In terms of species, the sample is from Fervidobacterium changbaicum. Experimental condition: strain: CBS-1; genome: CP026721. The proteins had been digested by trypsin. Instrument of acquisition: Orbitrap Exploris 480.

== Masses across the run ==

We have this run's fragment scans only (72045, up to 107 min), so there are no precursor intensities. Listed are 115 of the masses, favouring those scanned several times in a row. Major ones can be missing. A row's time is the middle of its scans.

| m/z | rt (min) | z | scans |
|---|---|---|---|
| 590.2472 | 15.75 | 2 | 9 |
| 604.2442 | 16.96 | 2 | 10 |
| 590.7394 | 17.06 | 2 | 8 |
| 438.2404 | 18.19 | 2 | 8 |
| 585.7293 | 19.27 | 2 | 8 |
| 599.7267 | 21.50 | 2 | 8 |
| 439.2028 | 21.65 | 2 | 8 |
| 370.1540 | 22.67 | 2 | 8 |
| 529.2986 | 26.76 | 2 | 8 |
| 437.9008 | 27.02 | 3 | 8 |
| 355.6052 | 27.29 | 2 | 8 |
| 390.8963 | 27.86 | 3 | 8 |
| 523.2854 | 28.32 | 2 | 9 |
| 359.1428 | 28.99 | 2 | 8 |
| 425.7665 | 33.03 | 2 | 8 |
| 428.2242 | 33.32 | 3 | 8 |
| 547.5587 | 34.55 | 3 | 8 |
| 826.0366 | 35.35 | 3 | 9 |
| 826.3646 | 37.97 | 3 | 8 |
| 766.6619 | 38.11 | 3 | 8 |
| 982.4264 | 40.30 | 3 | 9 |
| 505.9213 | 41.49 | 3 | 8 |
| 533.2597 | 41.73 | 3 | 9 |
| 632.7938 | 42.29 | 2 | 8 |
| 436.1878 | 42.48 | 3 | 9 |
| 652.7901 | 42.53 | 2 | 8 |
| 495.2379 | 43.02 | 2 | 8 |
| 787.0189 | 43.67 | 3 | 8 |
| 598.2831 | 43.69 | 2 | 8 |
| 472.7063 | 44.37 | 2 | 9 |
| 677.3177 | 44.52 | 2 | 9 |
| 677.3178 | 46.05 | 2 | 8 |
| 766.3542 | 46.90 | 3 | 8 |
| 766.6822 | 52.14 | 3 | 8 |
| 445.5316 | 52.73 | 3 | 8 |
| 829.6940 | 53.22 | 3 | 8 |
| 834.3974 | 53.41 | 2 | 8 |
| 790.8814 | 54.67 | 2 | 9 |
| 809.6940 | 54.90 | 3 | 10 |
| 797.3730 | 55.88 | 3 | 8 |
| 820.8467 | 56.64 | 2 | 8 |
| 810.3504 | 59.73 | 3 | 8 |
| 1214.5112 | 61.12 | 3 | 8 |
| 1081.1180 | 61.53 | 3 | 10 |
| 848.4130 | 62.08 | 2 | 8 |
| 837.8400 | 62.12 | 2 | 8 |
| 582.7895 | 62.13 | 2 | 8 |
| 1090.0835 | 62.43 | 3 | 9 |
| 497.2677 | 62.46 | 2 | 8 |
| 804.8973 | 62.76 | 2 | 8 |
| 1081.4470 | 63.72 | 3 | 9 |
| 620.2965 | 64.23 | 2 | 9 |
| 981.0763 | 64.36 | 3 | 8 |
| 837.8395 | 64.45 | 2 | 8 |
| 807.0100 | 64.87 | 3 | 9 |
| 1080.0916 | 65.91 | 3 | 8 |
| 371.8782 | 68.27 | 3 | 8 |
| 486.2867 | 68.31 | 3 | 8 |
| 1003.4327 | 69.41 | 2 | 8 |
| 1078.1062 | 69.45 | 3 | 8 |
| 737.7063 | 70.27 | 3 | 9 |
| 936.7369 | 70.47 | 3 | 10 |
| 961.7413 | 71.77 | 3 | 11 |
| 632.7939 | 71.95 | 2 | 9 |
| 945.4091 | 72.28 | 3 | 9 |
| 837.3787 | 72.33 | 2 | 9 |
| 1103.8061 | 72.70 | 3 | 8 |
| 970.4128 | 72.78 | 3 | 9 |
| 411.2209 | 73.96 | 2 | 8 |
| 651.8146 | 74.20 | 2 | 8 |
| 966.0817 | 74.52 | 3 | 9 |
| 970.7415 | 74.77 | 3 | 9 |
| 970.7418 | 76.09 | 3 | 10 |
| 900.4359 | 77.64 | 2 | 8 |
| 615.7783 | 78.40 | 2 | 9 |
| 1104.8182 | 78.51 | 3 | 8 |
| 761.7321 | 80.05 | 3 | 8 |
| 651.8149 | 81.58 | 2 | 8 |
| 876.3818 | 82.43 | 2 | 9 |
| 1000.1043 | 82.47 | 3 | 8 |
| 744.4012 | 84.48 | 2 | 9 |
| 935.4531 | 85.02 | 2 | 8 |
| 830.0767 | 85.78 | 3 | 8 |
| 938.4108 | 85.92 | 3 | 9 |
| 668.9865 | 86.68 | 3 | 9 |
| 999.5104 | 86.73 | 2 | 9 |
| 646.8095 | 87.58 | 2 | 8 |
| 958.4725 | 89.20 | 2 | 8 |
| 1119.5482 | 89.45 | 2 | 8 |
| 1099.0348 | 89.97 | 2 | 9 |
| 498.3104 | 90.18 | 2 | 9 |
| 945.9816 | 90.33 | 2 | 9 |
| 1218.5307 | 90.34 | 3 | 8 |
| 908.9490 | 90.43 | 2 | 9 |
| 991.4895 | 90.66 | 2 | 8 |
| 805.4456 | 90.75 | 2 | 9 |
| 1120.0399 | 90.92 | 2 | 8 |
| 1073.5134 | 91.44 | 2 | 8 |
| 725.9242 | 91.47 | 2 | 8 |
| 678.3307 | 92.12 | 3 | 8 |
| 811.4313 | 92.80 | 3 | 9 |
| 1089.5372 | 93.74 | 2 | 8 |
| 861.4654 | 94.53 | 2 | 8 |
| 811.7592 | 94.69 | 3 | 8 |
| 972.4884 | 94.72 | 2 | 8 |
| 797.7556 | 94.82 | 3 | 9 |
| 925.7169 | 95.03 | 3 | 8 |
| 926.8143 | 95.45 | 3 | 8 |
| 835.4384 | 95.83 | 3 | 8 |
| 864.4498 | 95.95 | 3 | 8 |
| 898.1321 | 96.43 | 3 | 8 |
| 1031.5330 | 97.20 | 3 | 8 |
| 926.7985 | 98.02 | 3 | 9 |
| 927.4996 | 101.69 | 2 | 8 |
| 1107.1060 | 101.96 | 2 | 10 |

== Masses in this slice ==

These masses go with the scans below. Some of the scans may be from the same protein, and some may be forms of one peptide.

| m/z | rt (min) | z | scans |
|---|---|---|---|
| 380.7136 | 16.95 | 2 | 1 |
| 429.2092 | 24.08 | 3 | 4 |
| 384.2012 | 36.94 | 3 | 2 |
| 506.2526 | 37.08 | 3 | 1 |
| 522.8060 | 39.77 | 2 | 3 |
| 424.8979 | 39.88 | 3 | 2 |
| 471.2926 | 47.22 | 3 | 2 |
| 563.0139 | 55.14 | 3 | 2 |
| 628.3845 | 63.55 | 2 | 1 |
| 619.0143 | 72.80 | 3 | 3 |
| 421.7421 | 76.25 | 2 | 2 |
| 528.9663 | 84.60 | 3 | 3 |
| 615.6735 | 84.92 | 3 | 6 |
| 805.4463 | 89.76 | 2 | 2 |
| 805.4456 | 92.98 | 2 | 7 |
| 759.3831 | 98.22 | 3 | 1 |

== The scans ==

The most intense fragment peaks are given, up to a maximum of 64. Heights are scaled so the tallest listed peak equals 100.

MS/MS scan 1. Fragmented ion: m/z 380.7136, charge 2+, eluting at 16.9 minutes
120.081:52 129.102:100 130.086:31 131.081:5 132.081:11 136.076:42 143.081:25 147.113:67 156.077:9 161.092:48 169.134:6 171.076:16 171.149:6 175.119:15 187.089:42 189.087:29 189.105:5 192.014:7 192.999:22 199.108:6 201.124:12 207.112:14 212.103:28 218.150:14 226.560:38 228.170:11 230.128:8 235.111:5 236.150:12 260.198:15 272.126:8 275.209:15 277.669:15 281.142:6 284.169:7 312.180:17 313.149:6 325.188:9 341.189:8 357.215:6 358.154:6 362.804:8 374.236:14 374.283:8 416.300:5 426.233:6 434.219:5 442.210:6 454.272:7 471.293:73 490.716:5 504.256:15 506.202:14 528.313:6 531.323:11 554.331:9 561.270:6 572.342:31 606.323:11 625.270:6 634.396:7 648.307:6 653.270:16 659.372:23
Interpretation: TSTPNLK, 0.99
Protein: Glycosyl transferase family 1 (CBS1_00240, A0ABX5QPF0)
What each peak is: y1-H2O+ 129.102 | y1-NH3+ 130.086 | y1+ 147.113 | a2+ 161.092 | b2-H2O+ 171.076 | b2+ 189.087 | y4++ 236.150 | y2+ 260.198 | b3-H2O+ 272.126 | y5-H2O++ 277.669 | internal TPN 313.149 | internal PNL 325.188 | y3-NH3+ 357.215 | y3+ 374.236 | internal TPNL 426.233 | y4+ 471.293 | y5-H2O+ 554.331 | y5+ 572.342 | y6+ 659.372

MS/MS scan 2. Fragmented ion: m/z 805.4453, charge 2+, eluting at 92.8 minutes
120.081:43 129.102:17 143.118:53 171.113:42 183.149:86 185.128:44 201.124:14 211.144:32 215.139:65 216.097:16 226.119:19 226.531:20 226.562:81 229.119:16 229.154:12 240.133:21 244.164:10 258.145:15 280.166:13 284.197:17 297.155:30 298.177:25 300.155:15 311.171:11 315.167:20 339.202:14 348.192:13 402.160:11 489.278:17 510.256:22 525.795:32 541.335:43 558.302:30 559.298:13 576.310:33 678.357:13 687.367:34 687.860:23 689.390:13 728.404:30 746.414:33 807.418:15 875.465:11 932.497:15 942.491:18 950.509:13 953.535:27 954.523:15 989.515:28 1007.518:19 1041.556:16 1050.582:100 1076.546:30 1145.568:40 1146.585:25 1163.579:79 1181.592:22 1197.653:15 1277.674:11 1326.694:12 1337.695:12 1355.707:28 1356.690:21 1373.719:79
Interpretation: IAVEFPPSIDPLSPK, 0.99
Protein: Glycosyl transferase family 1 (CBS1_00240, A0ABX5QPF0)
What each peak is: imm(F) 120.081 | y1-H2O+ 129.102 | b2+ 185.128 | y2+ 244.164 | internal PSI-H2O 280.166 | b3+ 284.197 | internal PSI 298.177 | internal AVE 300.155 | internal PPSID 510.256 | y10++ 525.795 | y5+ 541.335 | y9+ 953.535 | b9+ 954.523 | y10+ 1050.582 | y11+ 1197.653 | y12+ 1326.694

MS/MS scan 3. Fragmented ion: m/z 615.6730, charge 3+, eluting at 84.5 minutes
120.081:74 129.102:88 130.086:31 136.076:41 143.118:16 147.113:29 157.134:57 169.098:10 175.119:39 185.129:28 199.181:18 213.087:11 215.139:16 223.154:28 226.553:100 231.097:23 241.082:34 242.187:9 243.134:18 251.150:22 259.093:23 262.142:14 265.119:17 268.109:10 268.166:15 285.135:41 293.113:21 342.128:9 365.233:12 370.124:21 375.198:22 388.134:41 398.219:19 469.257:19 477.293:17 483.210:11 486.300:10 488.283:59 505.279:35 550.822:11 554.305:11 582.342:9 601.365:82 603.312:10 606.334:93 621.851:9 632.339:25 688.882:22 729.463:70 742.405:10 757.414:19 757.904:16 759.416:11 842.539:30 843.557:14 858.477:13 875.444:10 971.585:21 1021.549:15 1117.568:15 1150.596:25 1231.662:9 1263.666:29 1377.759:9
Interpretation: ALFHILEYVRPPFDK, 0.99
Protein: Glycosyl transferase family 1 (CBS1_00240, A0ABX5QPF0)
What each peak is: imm(F) 120.081 | y1-H2O+ 129.102 | y1-NH3+ 130.086 | imm(Y) 136.076 | y1+ 147.113 | a2+ 157.134 | b2+ 185.129 | y2+ 262.142 | internal LFH 398.219 | b4+ 469.257 | y12+++ 505.279 | b5+ 582.342 | y5+ 603.312 | b10++ 621.851 | y10++ 632.339 | y11++ 688.882 | y12++ 757.414 | y6+ 759.416 | y7+ 858.477 | y8+ 1021.549 | y9+ 1150.596 | y10+ 1263.666

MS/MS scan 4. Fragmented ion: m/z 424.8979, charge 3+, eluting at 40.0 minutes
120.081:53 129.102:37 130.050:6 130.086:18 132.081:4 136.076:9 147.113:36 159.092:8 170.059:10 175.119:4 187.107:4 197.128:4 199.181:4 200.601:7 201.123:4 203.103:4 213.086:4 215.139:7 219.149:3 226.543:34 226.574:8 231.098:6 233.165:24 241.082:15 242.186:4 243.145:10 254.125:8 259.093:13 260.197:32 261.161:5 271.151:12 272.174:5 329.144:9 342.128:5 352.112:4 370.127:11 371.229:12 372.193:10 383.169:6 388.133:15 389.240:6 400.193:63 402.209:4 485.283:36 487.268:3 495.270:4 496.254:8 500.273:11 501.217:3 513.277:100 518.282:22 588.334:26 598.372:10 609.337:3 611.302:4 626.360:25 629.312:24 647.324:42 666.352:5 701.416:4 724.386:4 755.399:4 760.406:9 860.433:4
Interpretation: NRELLEEELK, 0.99
Protein: Glycosyl transferase family 1 (CBS1_00240, A0ABX5QPF0)
What each peak is: y1-H2O+ 129.102 | y1-NH3+ 130.086 | y1+ 147.113 | b3++ 200.601 | internal EE-CO 231.098 | internal EE-H2O 241.082 | y2-H2O+ 242.186 | b2-NH3+ 254.125 | internal EE 259.093 | y2+ 260.197 | b2+ 271.151 | internal EEE-H2O 370.127 | y3-H2O+ 371.229 | b3-NH3+ 383.169 | internal EEE 388.133 | y3+ 389.240 | b3+ 400.193 | a4+ 485.283 | b4-H2O+ 495.270 | b4-NH3+ 496.254 | y4-H2O+ 500.273 | internal LEEE 501.217 | b4+ 513.277 | y4+ 518.282 | b5-NH3+ 609.337 | b5+ 626.360 | y5-H2O+ 629.312 | y5+ 647.324 | b6+ 755.399 | y6+ 760.406

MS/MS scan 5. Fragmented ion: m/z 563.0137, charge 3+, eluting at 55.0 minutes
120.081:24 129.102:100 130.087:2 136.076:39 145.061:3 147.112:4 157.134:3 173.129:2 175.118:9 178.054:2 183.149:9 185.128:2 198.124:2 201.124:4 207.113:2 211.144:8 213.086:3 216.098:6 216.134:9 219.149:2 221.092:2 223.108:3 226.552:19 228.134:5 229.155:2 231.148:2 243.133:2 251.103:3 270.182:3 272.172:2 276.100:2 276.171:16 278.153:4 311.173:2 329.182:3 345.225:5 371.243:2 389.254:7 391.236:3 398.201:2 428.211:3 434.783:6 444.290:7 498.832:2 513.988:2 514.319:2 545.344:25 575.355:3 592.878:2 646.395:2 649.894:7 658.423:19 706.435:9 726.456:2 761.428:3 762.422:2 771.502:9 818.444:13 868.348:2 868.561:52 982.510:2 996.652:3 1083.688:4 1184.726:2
Interpretation: FKINTSKPLITVVAR, 0.99
Protein: Glycosyl transferase family 1 (CBS1_00240, A0ABX5QPF0)
What each peak is: imm(F) 120.081 | internal TV-CO 173.129 | y1+ 175.118 | internal PL-CO 183.149 | internal SK-H2O 198.124 | internal TV 201.124 | internal PL 211.144 | internal NT 216.098 | internal SK 216.134 | internal IN 228.134 | internal VVA 270.182 | b2+ 276.171 | internal INT-H2O 311.173 | internal INT 329.182 | y3+ 345.225 | b3-H2O+ 371.243 | b3+ 389.254 | y8++ 434.783 | y4+ 444.290 | y9++ 498.832 | y14+++ 513.988 | y14+++ isotope 514.319 | y5+ 545.344 | y11++ 592.878 | y12++ 649.894 | y6+ 658.423 | y13++ 706.435 | y7+ 771.502 | y8+ 868.561 | y9+ 996.652 | y10+ 1083.688 | y11+ 1184.726

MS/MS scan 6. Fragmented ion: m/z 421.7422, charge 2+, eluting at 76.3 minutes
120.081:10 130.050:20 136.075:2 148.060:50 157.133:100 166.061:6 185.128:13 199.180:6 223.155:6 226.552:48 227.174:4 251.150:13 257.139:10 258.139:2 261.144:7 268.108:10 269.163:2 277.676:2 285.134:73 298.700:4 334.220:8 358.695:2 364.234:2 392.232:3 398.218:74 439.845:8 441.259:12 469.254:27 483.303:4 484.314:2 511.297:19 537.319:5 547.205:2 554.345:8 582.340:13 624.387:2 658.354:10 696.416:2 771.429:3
Compared with scan 3, the neutral mass is about 1002.53 Da lighter. The peaks in common include scan 3's b2+, b4+ and b5+. Shifted by that mass: scan 3's y10+ to 261.144 (y2+ here).
Interpretation: ALFHILE, 0.99
Protein: Glycosyl transferase family 1 (CBS1_00240, A0ABX5QPF0)
What each peak is: imm(F) 120.081 | y1-H2O+ 130.050 | y1+ 148.060 | a2+ 157.133 | b2+ 185.128 | internal IL-CO 199.180 | internal HI-CO 223.155 | internal IL 227.174 | internal HI 251.150 | internal FH-CO 257.139 | y2+ 261.144 | internal FH 285.134 | internal HIL 364.234 | internal LFH 398.218 | a4+ 441.259 | b4+ 469.254 | a5+ 554.345 | b5+ 582.340 | y5+ 658.354

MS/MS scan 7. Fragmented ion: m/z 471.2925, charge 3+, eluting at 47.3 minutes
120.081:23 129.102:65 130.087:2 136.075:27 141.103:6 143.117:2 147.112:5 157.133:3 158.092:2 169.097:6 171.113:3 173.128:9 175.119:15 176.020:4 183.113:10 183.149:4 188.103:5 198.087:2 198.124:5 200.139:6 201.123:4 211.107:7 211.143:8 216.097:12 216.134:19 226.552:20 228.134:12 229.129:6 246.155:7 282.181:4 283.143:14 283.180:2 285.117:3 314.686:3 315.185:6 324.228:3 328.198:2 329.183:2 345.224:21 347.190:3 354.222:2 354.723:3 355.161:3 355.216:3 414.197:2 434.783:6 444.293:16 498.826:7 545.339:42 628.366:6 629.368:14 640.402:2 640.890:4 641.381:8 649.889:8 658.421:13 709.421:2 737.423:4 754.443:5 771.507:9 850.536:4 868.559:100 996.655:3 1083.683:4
Compared with scan 5, the neutral mass is about 275.16 Da lighter. The peaks in common include that scan's y6+, y7+, y8+, y8++, y9+, y9++, y10+ and y12++.
Interpretation: INTSKPLITVVAR, 0.99
Protein: Glycosyl transferase family 1 (CBS1_00240, A0ABX5QPF0)
What each peak is: internal VA-CO 143.117 | y1-NH3+ 158.092 | internal VA 171.113 | internal TV-CO 173.128 | y1+ 175.119 | internal TV-H2O 183.113 | internal PL-CO 183.149 | internal NT-CO 188.103 | internal NT-H2O 198.087 | internal SK-H2O 198.124 | a2+ 200.139 | internal TV 201.123 | b2-NH3+ 211.107 | internal PL 211.143 | internal NT 216.097 | internal SK 216.134 | b2+ 228.134 | y2-NH3+ 229.129 | y2+ 246.155 | internal PLI 324.228 | y3-NH3+ 328.198 | b3+ 329.183 | y3+ 345.224 | y8++ 434.783 | y4+ 444.293 | y9++ 498.826 | y5+ 545.339 | y12-H2O++ 640.890 | y12-NH3++ 641.381 | y12++ 649.889 | y6+ 658.421 | b7-NH3+ 737.423 | b7+ 754.443 | y7+ 771.507 | y8+ 868.559 | y9+ 996.655 | y10+ 1083.683

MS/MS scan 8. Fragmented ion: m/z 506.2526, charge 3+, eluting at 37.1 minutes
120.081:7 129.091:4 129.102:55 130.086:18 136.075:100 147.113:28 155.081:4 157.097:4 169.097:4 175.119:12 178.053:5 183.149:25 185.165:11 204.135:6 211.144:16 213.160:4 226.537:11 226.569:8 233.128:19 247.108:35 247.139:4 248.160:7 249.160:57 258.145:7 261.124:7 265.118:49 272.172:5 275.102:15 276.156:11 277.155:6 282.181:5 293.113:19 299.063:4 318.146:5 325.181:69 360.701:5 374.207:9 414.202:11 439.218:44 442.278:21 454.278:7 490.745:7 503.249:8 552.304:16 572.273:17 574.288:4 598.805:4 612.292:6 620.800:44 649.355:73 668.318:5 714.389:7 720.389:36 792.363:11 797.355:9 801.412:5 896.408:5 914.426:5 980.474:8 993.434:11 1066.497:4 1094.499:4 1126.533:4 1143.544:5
Interpretation: YIPYYRPDSNTK, 0.85
Protein: Glycosyl transferase family 1 (CBS1_00240, A0ABX5QPF0)
What each peak is: y1-H2O+ 129.102 | y1-NH3+ 130.086 | imm(Y) 136.075 | y1+ 147.113 | y2+ 248.160 | a2+ 249.160 | b2+ 277.155 | b3+ 374.207 | y10+++ 414.202 | y8++ 490.745 | y9++ 572.273 | y10-NH3++ 612.292 | y10++ 620.800 | internal PYYRPD 792.363 | y8+ 980.474 | y9+ 1143.544

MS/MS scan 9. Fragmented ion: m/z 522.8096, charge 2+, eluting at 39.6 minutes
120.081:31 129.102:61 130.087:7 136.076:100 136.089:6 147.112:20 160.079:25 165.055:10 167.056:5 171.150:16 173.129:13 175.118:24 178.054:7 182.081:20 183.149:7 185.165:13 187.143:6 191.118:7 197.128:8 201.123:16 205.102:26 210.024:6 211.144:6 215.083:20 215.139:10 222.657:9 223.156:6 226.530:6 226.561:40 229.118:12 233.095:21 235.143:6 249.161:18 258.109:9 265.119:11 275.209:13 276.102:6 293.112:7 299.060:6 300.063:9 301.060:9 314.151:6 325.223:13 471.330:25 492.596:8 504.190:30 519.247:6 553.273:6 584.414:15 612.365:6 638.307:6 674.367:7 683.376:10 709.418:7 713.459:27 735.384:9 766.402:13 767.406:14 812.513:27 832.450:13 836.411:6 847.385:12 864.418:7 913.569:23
Interpretation: MTVELPVKK, 0.99
Protein: Glycosyl transferase family 1 (CBS1_00240, A0ABX5QPF0)
What each peak is: y1-H2O+ 129.102 | y1-NH3+ 130.087 | y1+ 147.112 | a2+ 205.102 | b2-H2O+ 215.083 | b2+ 233.095 | y2+ 275.209 | b3-H2O+ 314.151 | internal PVK 325.223 | y4+ 471.330 | y5+ 584.414 | y6+ 713.459 | y7+ 812.513 | y8+ 913.569

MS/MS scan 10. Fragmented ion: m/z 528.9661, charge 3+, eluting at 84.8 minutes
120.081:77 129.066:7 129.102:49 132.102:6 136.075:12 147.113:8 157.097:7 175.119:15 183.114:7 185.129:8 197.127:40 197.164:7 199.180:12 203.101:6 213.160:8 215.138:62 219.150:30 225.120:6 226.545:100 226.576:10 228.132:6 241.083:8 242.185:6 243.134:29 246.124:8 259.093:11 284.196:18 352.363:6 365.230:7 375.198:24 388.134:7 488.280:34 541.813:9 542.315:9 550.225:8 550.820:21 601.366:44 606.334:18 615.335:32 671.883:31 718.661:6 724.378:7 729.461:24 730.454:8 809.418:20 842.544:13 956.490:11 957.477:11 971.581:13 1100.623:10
Interpretation: ELLEEELKIIAER, 0.99
Protein: Glycosyl transferase family 1 (CBS1_00240, A0ABX5QPF0)
What each peak is: y1+ 175.119 | internal IA 185.129 | a2+ 215.138 | b2-H2O+ 225.120 | internal EE-H2O 241.083 | internal LK 242.185 | b2+ 243.134 | internal EE 259.093 | y6++ 365.230 | y3+ 375.198 | internal EEE 388.134 | y4+ 488.280 | y9-H2O++ 541.813 | y9-H2O++ isotope 542.315 | y9++ 550.820 | y5+ 601.366 | y10-H2O++ 606.334 | y10++ 615.335 | y11++ 671.883 | y6+ 729.461 | y7+ 842.544 | y8+ 971.581 | y9+ 1100.623

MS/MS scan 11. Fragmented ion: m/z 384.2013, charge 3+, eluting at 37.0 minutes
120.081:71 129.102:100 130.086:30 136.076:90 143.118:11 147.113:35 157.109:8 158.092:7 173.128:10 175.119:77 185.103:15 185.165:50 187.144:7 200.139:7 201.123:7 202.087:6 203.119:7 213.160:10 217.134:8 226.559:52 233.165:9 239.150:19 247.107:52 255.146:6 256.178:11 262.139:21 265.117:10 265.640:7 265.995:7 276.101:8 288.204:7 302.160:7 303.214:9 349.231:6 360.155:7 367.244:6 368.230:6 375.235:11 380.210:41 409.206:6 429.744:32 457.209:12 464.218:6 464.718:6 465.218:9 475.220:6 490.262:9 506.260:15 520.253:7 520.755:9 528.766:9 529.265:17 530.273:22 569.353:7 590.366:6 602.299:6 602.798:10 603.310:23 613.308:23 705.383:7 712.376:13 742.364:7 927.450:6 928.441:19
Compared with scan 3, this peptide measures about 694.42 Da lighter. Recurring here: scan 3's y1+, y2+ and y5+.
Interpretation: EYVRPPFDK, 0.99
Protein: Glycosyl transferase family 1 (CBS1_00240, A0ABX5QPF0)
What each peak is: imm(F) 120.081 | y1-H2O+ 129.102 | y1-NH3+ 130.086 | imm(Y) 136.076 | y1+ 147.113 | y2+ 262.139 | a2+ 265.117 | b4-H2O++ 265.640 | y5++ 302.160 | internal PFD 360.155 | y6++ 380.210 | y3+ 409.206 | y7++ 429.744 | internal PPFD 457.209 | y4+ 506.260 | b4-H2O+ 530.273 | y5+ 603.310

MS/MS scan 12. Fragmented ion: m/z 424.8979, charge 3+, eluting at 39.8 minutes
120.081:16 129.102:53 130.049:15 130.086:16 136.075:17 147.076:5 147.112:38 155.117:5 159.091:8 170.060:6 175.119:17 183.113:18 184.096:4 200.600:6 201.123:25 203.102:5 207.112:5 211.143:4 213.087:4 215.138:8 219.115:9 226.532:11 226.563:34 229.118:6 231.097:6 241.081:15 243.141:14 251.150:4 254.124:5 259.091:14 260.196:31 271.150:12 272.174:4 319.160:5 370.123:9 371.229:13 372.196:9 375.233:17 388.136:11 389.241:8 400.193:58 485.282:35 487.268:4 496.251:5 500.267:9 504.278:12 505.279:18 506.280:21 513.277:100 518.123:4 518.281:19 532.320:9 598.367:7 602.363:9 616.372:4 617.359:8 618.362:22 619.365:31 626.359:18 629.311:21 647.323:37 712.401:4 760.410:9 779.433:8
The same precursor as scan 4 and at about the same time. Shared peaks include scan 4's b4+, b5+, y1+, y2+, y3+, y4+, y5+ and y6+.
Interpretation: NRELLEEELK, 0.99
Protein: Glycosyl transferase family 1 (CBS1_00240, A0ABX5QPF0)
What each peak is: y1-H2O+ 129.102 | y1-NH3+ 130.086 | y1+ 147.112 | b3++ 200.600 | internal EE-CO 231.097 | internal EE-H2O 241.081 | b2-NH3+ 254.124 | internal EE 259.091 | y2+ 260.196 | b2+ 271.150 | internal EEE-H2O 370.123 | y3-H2O+ 371.229 | a3+ 372.196 | internal EEE 388.136 | y3+ 389.241 | b3+ 400.193 | a4+ 485.282 | b4-NH3+ 496.251 | y4-H2O+ 500.267 | b4+ 513.277 | y4+ 518.281 | a5+ 598.367 | b5+ 626.359 | y5-H2O+ 629.311 | y5+ 647.323 | y6+ 760.410

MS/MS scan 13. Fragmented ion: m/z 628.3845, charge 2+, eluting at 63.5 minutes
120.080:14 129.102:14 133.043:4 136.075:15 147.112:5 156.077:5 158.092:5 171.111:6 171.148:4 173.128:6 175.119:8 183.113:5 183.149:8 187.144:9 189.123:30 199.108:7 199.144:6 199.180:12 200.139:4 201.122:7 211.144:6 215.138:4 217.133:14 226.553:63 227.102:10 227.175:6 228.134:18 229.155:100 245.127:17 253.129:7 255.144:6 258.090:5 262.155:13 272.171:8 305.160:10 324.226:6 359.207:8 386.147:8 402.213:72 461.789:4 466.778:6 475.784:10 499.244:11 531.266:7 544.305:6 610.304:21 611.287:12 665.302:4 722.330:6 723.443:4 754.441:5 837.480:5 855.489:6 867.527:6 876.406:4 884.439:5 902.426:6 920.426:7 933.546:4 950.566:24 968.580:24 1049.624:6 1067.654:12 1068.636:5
Against scan 7, the neutral mass is about 156.10 Da lighter. Recurring here: scan 7's b2+ and b7+. Shifted by that mass: scan 7's y3+ to 189.123 (y2+ here).
Interpretation: INTSKPLITVVA, 0.99
Protein: Glycosyl transferase family 1 (CBS1_00240, A0ABX5QPF0)
What each peak is: y2-H2O+ 171.111 | y2+ 189.123 | a2+ 200.139 | b2+ 228.134 | b9-H2O++ 475.784 | b5+ 544.305 | b7+ 754.441 | b8+ 867.527 | b9-H2O+ 950.566 | b9+ 968.580 | b10-H2O+ 1049.624 | b10+ 1067.654

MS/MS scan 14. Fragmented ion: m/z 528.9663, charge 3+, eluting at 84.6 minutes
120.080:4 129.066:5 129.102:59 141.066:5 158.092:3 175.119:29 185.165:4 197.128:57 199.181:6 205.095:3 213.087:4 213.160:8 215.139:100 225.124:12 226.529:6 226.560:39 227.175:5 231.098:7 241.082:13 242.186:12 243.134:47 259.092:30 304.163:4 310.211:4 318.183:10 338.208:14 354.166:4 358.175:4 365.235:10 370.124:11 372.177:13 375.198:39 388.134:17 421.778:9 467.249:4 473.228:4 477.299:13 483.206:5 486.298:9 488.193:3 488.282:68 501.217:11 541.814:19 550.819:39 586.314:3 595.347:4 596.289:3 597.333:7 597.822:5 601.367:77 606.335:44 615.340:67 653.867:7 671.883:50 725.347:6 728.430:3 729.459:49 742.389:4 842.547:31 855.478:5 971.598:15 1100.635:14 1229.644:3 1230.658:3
Same precursor as scan 10 and at about the same time. Shared peaks include that scan's y6+, y6++, y7+, y8+, y9+, y9++, y10++ and y11++.
Interpretation: ELLEEELKIIAER, 0.99
Protein: Glycosyl transferase family 1 (CBS1_00240, A0ABX5QPF0)
What each peak is: y1-NH3+ 158.092 | y1+ 175.119 | internal LL-CO 199.181 | a2+ 215.139 | b2-H2O+ 225.124 | internal LL 227.175 | internal EE-CO 231.098 | internal EE-H2O 241.082 | internal LK 242.186 | b2+ 243.134 | internal EE 259.092 | y2+ 304.163 | b3-H2O+ 338.208 | internal LEE-H2O 354.166 | y3-NH3+ 358.175 | y6++ 365.235 | internal EEE-H2O 370.124 | internal LEE 372.177 | y3+ 375.198 | internal EEE 388.134 | y7++ 421.778 | b4-H2O+ 467.249 | y8++ 486.298 | y4+ 488.282 | internal LEEE 501.217 | y9-H2O++ 541.814 | y9++ 550.819 | b5-H2O+ 596.289 | b10-NH3++ 597.333 | y5+ 601.367 | y10-H2O++ 606.335 | y10++ 615.340 | y11++ 671.883 | y12++ 728.430 | y6+ 729.459 | y7+ 842.547 | y8+ 971.598 | y9+ 1100.635

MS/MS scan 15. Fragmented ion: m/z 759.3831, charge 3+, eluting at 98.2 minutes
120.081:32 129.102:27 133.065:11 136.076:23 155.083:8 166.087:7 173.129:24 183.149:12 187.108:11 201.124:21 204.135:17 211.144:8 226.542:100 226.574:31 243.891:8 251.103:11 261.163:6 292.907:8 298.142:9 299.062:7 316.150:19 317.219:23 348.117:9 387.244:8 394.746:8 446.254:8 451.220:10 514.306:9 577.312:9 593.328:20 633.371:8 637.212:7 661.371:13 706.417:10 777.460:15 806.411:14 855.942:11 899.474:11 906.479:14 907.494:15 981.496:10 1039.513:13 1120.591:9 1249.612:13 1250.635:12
Interpretation: LSDYSVFSKEDVEAIFELGK, 0.99
Protein: Glycosyl transferase family 1 (CBS1_00240, A0ABX5QPF0)
What each peak is: imm(F) 120.081 | y1-H2O+ 129.102 | imm(Y) 136.076 | a2+ 173.129 | y2-NH3+ 187.108 | b2+ 201.124 | y2+ 204.135 | internal YS 251.103 | b3-H2O+ 298.142 | b3+ 316.150 | y3+ 317.219 | y4+ 446.254 | y5+ 593.328 | y6+ 706.417 | y7+ 777.460 | y14++ 806.411 | y15++ 855.942 | y16++ 899.474 | y8+ 906.479 | y10+ 1120.591 | y11+ 1249.612

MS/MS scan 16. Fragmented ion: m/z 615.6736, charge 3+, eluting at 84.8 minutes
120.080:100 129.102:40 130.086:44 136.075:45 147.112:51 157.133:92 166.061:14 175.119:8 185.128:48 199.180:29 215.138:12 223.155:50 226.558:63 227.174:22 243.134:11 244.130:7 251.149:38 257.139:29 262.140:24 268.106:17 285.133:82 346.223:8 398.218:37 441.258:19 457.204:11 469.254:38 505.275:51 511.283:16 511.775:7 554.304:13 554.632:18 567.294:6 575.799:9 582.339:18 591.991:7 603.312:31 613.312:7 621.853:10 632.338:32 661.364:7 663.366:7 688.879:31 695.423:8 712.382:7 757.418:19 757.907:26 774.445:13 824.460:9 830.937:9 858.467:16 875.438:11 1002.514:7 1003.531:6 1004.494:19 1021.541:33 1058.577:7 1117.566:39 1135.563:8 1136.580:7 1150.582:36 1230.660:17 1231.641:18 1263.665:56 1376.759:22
The same precursor as scan 3 and at about the same time. Shared peaks include scan 3's y7+, y8+, y9+, y10+, y10++, y11++, y12++ and y12+++.
Interpretation: ALFHILEYVRPPFDK, 0.99
Protein: Glycosyl transferase family 1 (CBS1_00240, A0ABX5QPF0)
What each peak is: imm(F) 120.080 | y1-H2O+ 129.102 | y1-NH3+ 130.086 | imm(Y) 136.075 | y1+ 147.112 | a2+ 157.133 | b2+ 185.128 | internal IL-CO 199.180 | internal LE-CO 215.138 | internal HI-CO 223.155 | internal IL 227.174 | internal LE 243.134 | y2-H2O+ 244.130 | internal HI 251.149 | internal FH-CO 257.139 | y2+ 262.140 | internal FH 285.133 | internal LFH 398.218 | a4+ 441.258 | internal PPFD 457.204 | b4+ 469.254 | y12+++ 505.275 | y8++ 511.283 | y9++ 575.799 | b5+ 582.339 | y14+++ 591.991 | y5+ 603.312 | b10++ 621.853 | y10++ 632.338 | b11-H2O++ 661.364 | y11++ 688.879 | b6+ 695.423 | y12++ 757.418 | b7+ 824.460 | y13++ 830.937 | y7+ 858.467 | y8-H2O+ 1003.531 | y8+ 1021.541 | y9+ 1150.582 | y10+ 1263.665 | y11+ 1376.759

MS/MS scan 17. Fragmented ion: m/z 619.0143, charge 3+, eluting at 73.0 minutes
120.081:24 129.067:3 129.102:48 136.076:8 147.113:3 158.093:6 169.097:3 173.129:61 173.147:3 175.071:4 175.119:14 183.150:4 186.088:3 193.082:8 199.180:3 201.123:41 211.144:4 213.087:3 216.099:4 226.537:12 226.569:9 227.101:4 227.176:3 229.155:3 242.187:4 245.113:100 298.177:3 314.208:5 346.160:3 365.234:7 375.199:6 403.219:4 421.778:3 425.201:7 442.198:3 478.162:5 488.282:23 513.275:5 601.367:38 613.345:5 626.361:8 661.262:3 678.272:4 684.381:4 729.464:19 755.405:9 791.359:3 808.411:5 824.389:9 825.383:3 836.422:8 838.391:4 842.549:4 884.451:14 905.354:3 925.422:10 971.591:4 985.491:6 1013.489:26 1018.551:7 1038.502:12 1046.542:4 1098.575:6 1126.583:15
Relative to scan 14, this peptide measures about 270.14 Da heavier. Recurring here: scan 14's y3+, y4+, y5+, y6+, y6++, y7+, y7++ and y8+. Shifted by that mass: scan 14's b2+ to 513.275 (b4+ here).
Interpretation: NRELLEEELKIIAER, 0.99
Protein: Glycosyl transferase family 1 (CBS1_00240, A0ABX5QPF0)
What each peak is: y1-NH3+ 158.093 | y1+ 175.119 | y6++ 365.234 | y3+ 375.199 | y7++ 421.778 | y4+ 488.282 | b4+ 513.275 | y5+ 601.367 | precursor-NH3+++ 613.345 | b5+ 626.361 | b11++ 684.381 | y6+ 729.464 | b6+ 755.405 | y7+ 842.549 | b7+ 884.451 | y8+ 971.591 | a8+ 985.491 | b8+ 1013.489 | a9+ 1098.575 | b9+ 1126.583

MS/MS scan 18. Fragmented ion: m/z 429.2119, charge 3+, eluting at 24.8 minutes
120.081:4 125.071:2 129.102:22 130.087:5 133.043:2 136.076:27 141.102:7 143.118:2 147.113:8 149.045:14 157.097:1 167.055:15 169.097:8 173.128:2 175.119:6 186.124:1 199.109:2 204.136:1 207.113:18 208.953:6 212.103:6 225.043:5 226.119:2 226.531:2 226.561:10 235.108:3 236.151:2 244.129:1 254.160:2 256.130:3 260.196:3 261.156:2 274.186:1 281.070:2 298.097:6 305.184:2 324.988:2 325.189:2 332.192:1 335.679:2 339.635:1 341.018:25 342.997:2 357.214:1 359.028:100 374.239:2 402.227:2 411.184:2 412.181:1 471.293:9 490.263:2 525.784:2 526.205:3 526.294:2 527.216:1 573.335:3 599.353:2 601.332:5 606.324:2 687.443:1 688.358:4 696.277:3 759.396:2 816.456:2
Compared with scan 1, this peptide measures about 525.20 Da heavier. Recurring here: that scan's y1+, y2+, y3+, y4+ and y4++.
Interpretation: C[+57.0215]HIDTSTPNLK, 0.90
Protein: Glycosyl transferase family 1 (CBS1_00240, A0ABX5QPF0)
What each peak is: y1-H2O+ 129.102 | y1-NH3+ 130.087 | a1+ 133.043 | y1+ 147.113 | y4++ 236.151 | y2+ 260.196 | b2+ 298.097 | y3-NH3+ 357.214 | y3+ 374.239 | b3+ 411.184 | y4+ 471.293 | b4+ 526.205 | b6-H2O+ 696.277

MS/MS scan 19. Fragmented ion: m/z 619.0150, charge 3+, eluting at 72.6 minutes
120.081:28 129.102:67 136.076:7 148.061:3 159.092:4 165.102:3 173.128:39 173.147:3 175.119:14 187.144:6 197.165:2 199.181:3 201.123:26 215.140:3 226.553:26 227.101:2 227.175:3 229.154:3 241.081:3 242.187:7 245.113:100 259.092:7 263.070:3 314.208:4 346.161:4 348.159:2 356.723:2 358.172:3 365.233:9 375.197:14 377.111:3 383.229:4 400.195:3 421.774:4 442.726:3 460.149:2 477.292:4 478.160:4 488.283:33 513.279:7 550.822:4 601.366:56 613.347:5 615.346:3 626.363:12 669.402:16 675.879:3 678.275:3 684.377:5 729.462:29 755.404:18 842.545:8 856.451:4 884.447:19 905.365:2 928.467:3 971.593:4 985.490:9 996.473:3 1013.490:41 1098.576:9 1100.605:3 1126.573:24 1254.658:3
Same precursor as scan 17 and at about the same time. Recurring here: that scan's y3+, y4+, y5+, y6+, y6++, y7+, y7++ and y8+.
Interpretation: NRELLEEELKIIAER, 0.99
Protein: Glycosyl transferase family 1 (CBS1_00240, A0ABX5QPF0)
What each peak is: y1+ 175.119 | internal LL-CO 199.181 | internal LL 227.175 | internal EE-H2O 241.081 | internal LK 242.187 | internal EE 259.092 | y6-NH3++ 356.723 | y3-NH3+ 358.172 | y6++ 365.233 | y3+ 375.197 | b3+ 400.195 | y7++ 421.774 | b7++ 442.726 | y8-H2O++ 477.292 | y4+ 488.283 | b4+ 513.279 | y9++ 550.822 | y5+ 601.366 | precursor-NH3+++ 613.347 | y10++ 615.346 | b5+ 626.363 | b11++ 684.377 | y6+ 729.462 | b6+ 755.404 | y7+ 842.545 | a7+ 856.451 | b7+ 884.447 | y8+ 971.593 | a8+ 985.490 | b8-NH3+ 996.473 | b8+ 1013.490 | a9+ 1098.576 | b9+ 1126.573 | b10+ 1254.658

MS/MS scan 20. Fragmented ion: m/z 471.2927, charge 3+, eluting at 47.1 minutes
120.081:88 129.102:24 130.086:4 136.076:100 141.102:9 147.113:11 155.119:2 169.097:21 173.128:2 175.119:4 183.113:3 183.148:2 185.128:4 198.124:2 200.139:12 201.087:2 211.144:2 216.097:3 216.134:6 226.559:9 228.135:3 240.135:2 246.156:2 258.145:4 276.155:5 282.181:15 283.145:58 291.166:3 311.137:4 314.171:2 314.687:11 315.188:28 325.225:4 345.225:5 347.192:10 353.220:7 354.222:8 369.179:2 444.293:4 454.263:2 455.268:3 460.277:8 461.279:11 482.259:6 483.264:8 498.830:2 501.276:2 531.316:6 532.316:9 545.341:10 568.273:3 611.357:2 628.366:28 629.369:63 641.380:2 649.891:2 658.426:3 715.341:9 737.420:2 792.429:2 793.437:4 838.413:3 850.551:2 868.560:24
The same precursor as scan 7 and at about the same time. Shared peaks include scan 7's y2+, y3+, y4+, y5+, y6+, y8+, y9++ and y12++.
Interpretation: INTSKPLITVVAR, 0.90
Protein: Glycosyl transferase family 1 (CBS1_00240, A0ABX5QPF0)
What each peak is: y1+ 175.119 | a2+ 200.139 | b2+ 228.135 | y2+ 246.156 | y3+ 345.225 | y4+ 444.293 | y9++ 498.830 | y5+ 545.341 | y12-NH3++ 641.380 | y12++ 649.891 | y6+ 658.426 | b7-NH3+ 737.420 | y8-H2O+ 850.551 | y8+ 868.560
Likely co-fragmented peptide: FYPALAEK (2+, m/z 469.75): y1+ 147.113 | y2+ 276.155 | b2+ 311.137 | y3+ 347.192 | y4+ 460.277 | y5+ 531.316 | y6+ 628.366

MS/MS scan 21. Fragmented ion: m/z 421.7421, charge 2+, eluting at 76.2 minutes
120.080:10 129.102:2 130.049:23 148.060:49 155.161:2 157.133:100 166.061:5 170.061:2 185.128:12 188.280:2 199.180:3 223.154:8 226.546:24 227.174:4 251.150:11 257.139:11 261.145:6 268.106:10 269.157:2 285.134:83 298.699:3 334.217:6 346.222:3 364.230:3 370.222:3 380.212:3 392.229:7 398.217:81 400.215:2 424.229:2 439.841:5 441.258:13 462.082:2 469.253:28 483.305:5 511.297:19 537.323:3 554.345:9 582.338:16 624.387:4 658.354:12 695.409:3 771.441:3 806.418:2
Same precursor as scan 6 and at about the same time. The peaks in common include that scan's b2+, b4+, b5+, y1+, y2+ and y5+.
Interpretation: ALFHILE, 0.99
Protein: Glycosyl transferase family 1 (CBS1_00240, A0ABX5QPF0)
What each peak is: imm(F) 120.080 | y1-H2O+ 130.049 | y1+ 148.060 | a2+ 157.133 | b2+ 185.128 | internal IL-CO 199.180 | internal HI-CO 223.154 | internal IL 227.174 | internal HI 251.150 | internal FH-CO 257.139 | y2+ 261.145 | internal FH 285.134 | internal LFH 398.217 | a4+ 441.258 | b4+ 469.253 | a5+ 554.345 | b5+ 582.338 | y5+ 658.354 | y6+ 771.441

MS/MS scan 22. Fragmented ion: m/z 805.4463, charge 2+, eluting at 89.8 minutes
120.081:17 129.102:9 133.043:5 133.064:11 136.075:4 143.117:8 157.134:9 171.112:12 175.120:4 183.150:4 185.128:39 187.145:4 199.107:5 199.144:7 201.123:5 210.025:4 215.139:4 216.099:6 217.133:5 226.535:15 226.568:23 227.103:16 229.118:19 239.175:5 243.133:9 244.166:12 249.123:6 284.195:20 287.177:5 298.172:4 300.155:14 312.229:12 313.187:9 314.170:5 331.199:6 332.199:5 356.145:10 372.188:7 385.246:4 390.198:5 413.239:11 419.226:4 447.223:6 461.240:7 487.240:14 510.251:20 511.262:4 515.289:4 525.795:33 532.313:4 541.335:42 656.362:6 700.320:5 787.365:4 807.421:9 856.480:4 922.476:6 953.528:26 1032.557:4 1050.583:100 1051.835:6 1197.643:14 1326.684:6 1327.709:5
The same precursor as scan 2, but 3 min earlier. The peaks in common include scan 2's b3+, y2+, y5+, y9+, y10+, y10++, y11+ and y12+.
Interpretation: IAVEFPPSIDPLSPK, 0.99
Protein: Glycosyl transferase family 1 (CBS1_00240, A0ABX5QPF0)
What each peak is: imm(F) 120.081 | y1-H2O+ 129.102 | internal AV-CO 143.117 | a2+ 157.134 | internal AV 171.112 | b2+ 185.128 | internal SI 201.123 | internal VE 229.118 | y2+ 244.166 | b3+ 284.195 | internal AVE 300.155 | y3-H2O+ 313.187 | y3-NH3+ 314.170 | y3+ 331.199 | a4+ 385.246 | b4+ 413.239 | internal AVEF 447.223 | y10++ 525.795 | y5+ 541.335 | y6+ 656.362 | y8+ 856.480 | y9+ 953.528 | y10+ 1050.583 | y11+ 1197.643 | y12+ 1326.684

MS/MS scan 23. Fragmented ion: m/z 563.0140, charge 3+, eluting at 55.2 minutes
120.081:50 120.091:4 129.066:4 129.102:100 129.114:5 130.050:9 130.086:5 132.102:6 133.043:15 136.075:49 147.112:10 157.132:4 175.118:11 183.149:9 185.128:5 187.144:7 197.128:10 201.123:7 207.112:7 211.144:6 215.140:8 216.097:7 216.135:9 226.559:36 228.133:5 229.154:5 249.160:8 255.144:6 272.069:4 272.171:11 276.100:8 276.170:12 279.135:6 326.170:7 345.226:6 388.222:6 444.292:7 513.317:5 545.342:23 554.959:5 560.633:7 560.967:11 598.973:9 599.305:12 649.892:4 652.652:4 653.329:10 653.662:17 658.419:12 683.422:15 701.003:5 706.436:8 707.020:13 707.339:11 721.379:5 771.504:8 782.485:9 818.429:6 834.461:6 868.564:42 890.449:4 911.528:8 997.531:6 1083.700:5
Same precursor as scan 5 and at about the same time. Recurring here: scan 5's y4+, y5+, y6+, y7+, y8+, y10+, y12++ and y13++.
Interpretation: FKINTSKPLITVVAR, 0.99
Protein: Glycosyl transferase family 1 (CBS1_00240, A0ABX5QPF0)
What each peak is: imm(F) 120.081 | imm(R) 129.114 | y1+ 175.118 | b2+ 276.170 | y3+ 345.226 | y4+ 444.292 | y5+ 545.342 | y12++ 649.892 | y6+ 658.419 | y13++ 706.436 | y7+ 771.504 | y8+ 868.564 | y10+ 1083.700

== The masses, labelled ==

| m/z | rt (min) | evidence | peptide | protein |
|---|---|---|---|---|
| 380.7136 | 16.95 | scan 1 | TSTPNLK | Glycosyl transferase family 1 (A0ABX5QPF0) |
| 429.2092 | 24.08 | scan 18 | C[+57.0215]HIDTSTPNLK | Glycosyl transferase family 1 (A0ABX5QPF0) |
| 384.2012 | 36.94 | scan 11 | EYVRPPFDK | Glycosyl transferase family 1 (A0ABX5QPF0) |
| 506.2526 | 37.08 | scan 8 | YIPYYRPDSNTK | Glycosyl transferase family 1 (A0ABX5QPF0) |
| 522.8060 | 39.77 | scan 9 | MTVELPVKK | Glycosyl transferase family 1 (A0ABX5QPF0) |
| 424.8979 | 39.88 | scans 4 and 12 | NRELLEEELK | Glycosyl transferase family 1 (A0ABX5QPF0) |
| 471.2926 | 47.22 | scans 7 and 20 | INTSKPLITVVAR | Glycosyl transferase family 1 (A0ABX5QPF0) |
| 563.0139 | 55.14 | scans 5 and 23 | FKINTSKPLITVVAR | Glycosyl transferase family 1 (A0ABX5QPF0) |
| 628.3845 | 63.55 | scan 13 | INTSKPLITVVA | Glycosyl transferase family 1 (A0ABX5QPF0) |
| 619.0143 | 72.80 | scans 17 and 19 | NRELLEEELKIIAER | Glycosyl transferase family 1 (A0ABX5QPF0) |
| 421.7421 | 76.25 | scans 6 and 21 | ALFHILE | Glycosyl transferase family 1 (A0ABX5QPF0) |
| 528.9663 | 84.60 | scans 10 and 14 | ELLEEELKIIAER | Glycosyl transferase family 1 (A0ABX5QPF0) |
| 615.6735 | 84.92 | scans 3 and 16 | ALFHILEYVRPPFDK | Glycosyl transferase family 1 (A0ABX5QPF0) |
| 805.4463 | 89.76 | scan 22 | IAVEFPPSIDPLSPK | Glycosyl transferase family 1 (A0ABX5QPF0) |
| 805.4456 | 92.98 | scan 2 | IAVEFPPSIDPLSPK | Glycosyl transferase family 1 (A0ABX5QPF0) |
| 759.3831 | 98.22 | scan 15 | LSDYSVFSKEDVEAIFELGK | Glycosyl transferase family 1 (A0ABX5QPF0) |

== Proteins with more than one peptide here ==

- Scans 1, 2, 3, 4, 5, 6, 7, 8, 9, 10, 11, 12, 13, 14, 15, 16, 17, 18, 19, 20, 21, 22 and 23: 15 peptides of Glycosyl transferase family 1 (CBS1_00240, A0ABX5QPF0). These scans cover residues 1-29, 130-141, 146-156 and 171-230 of its 406 residues.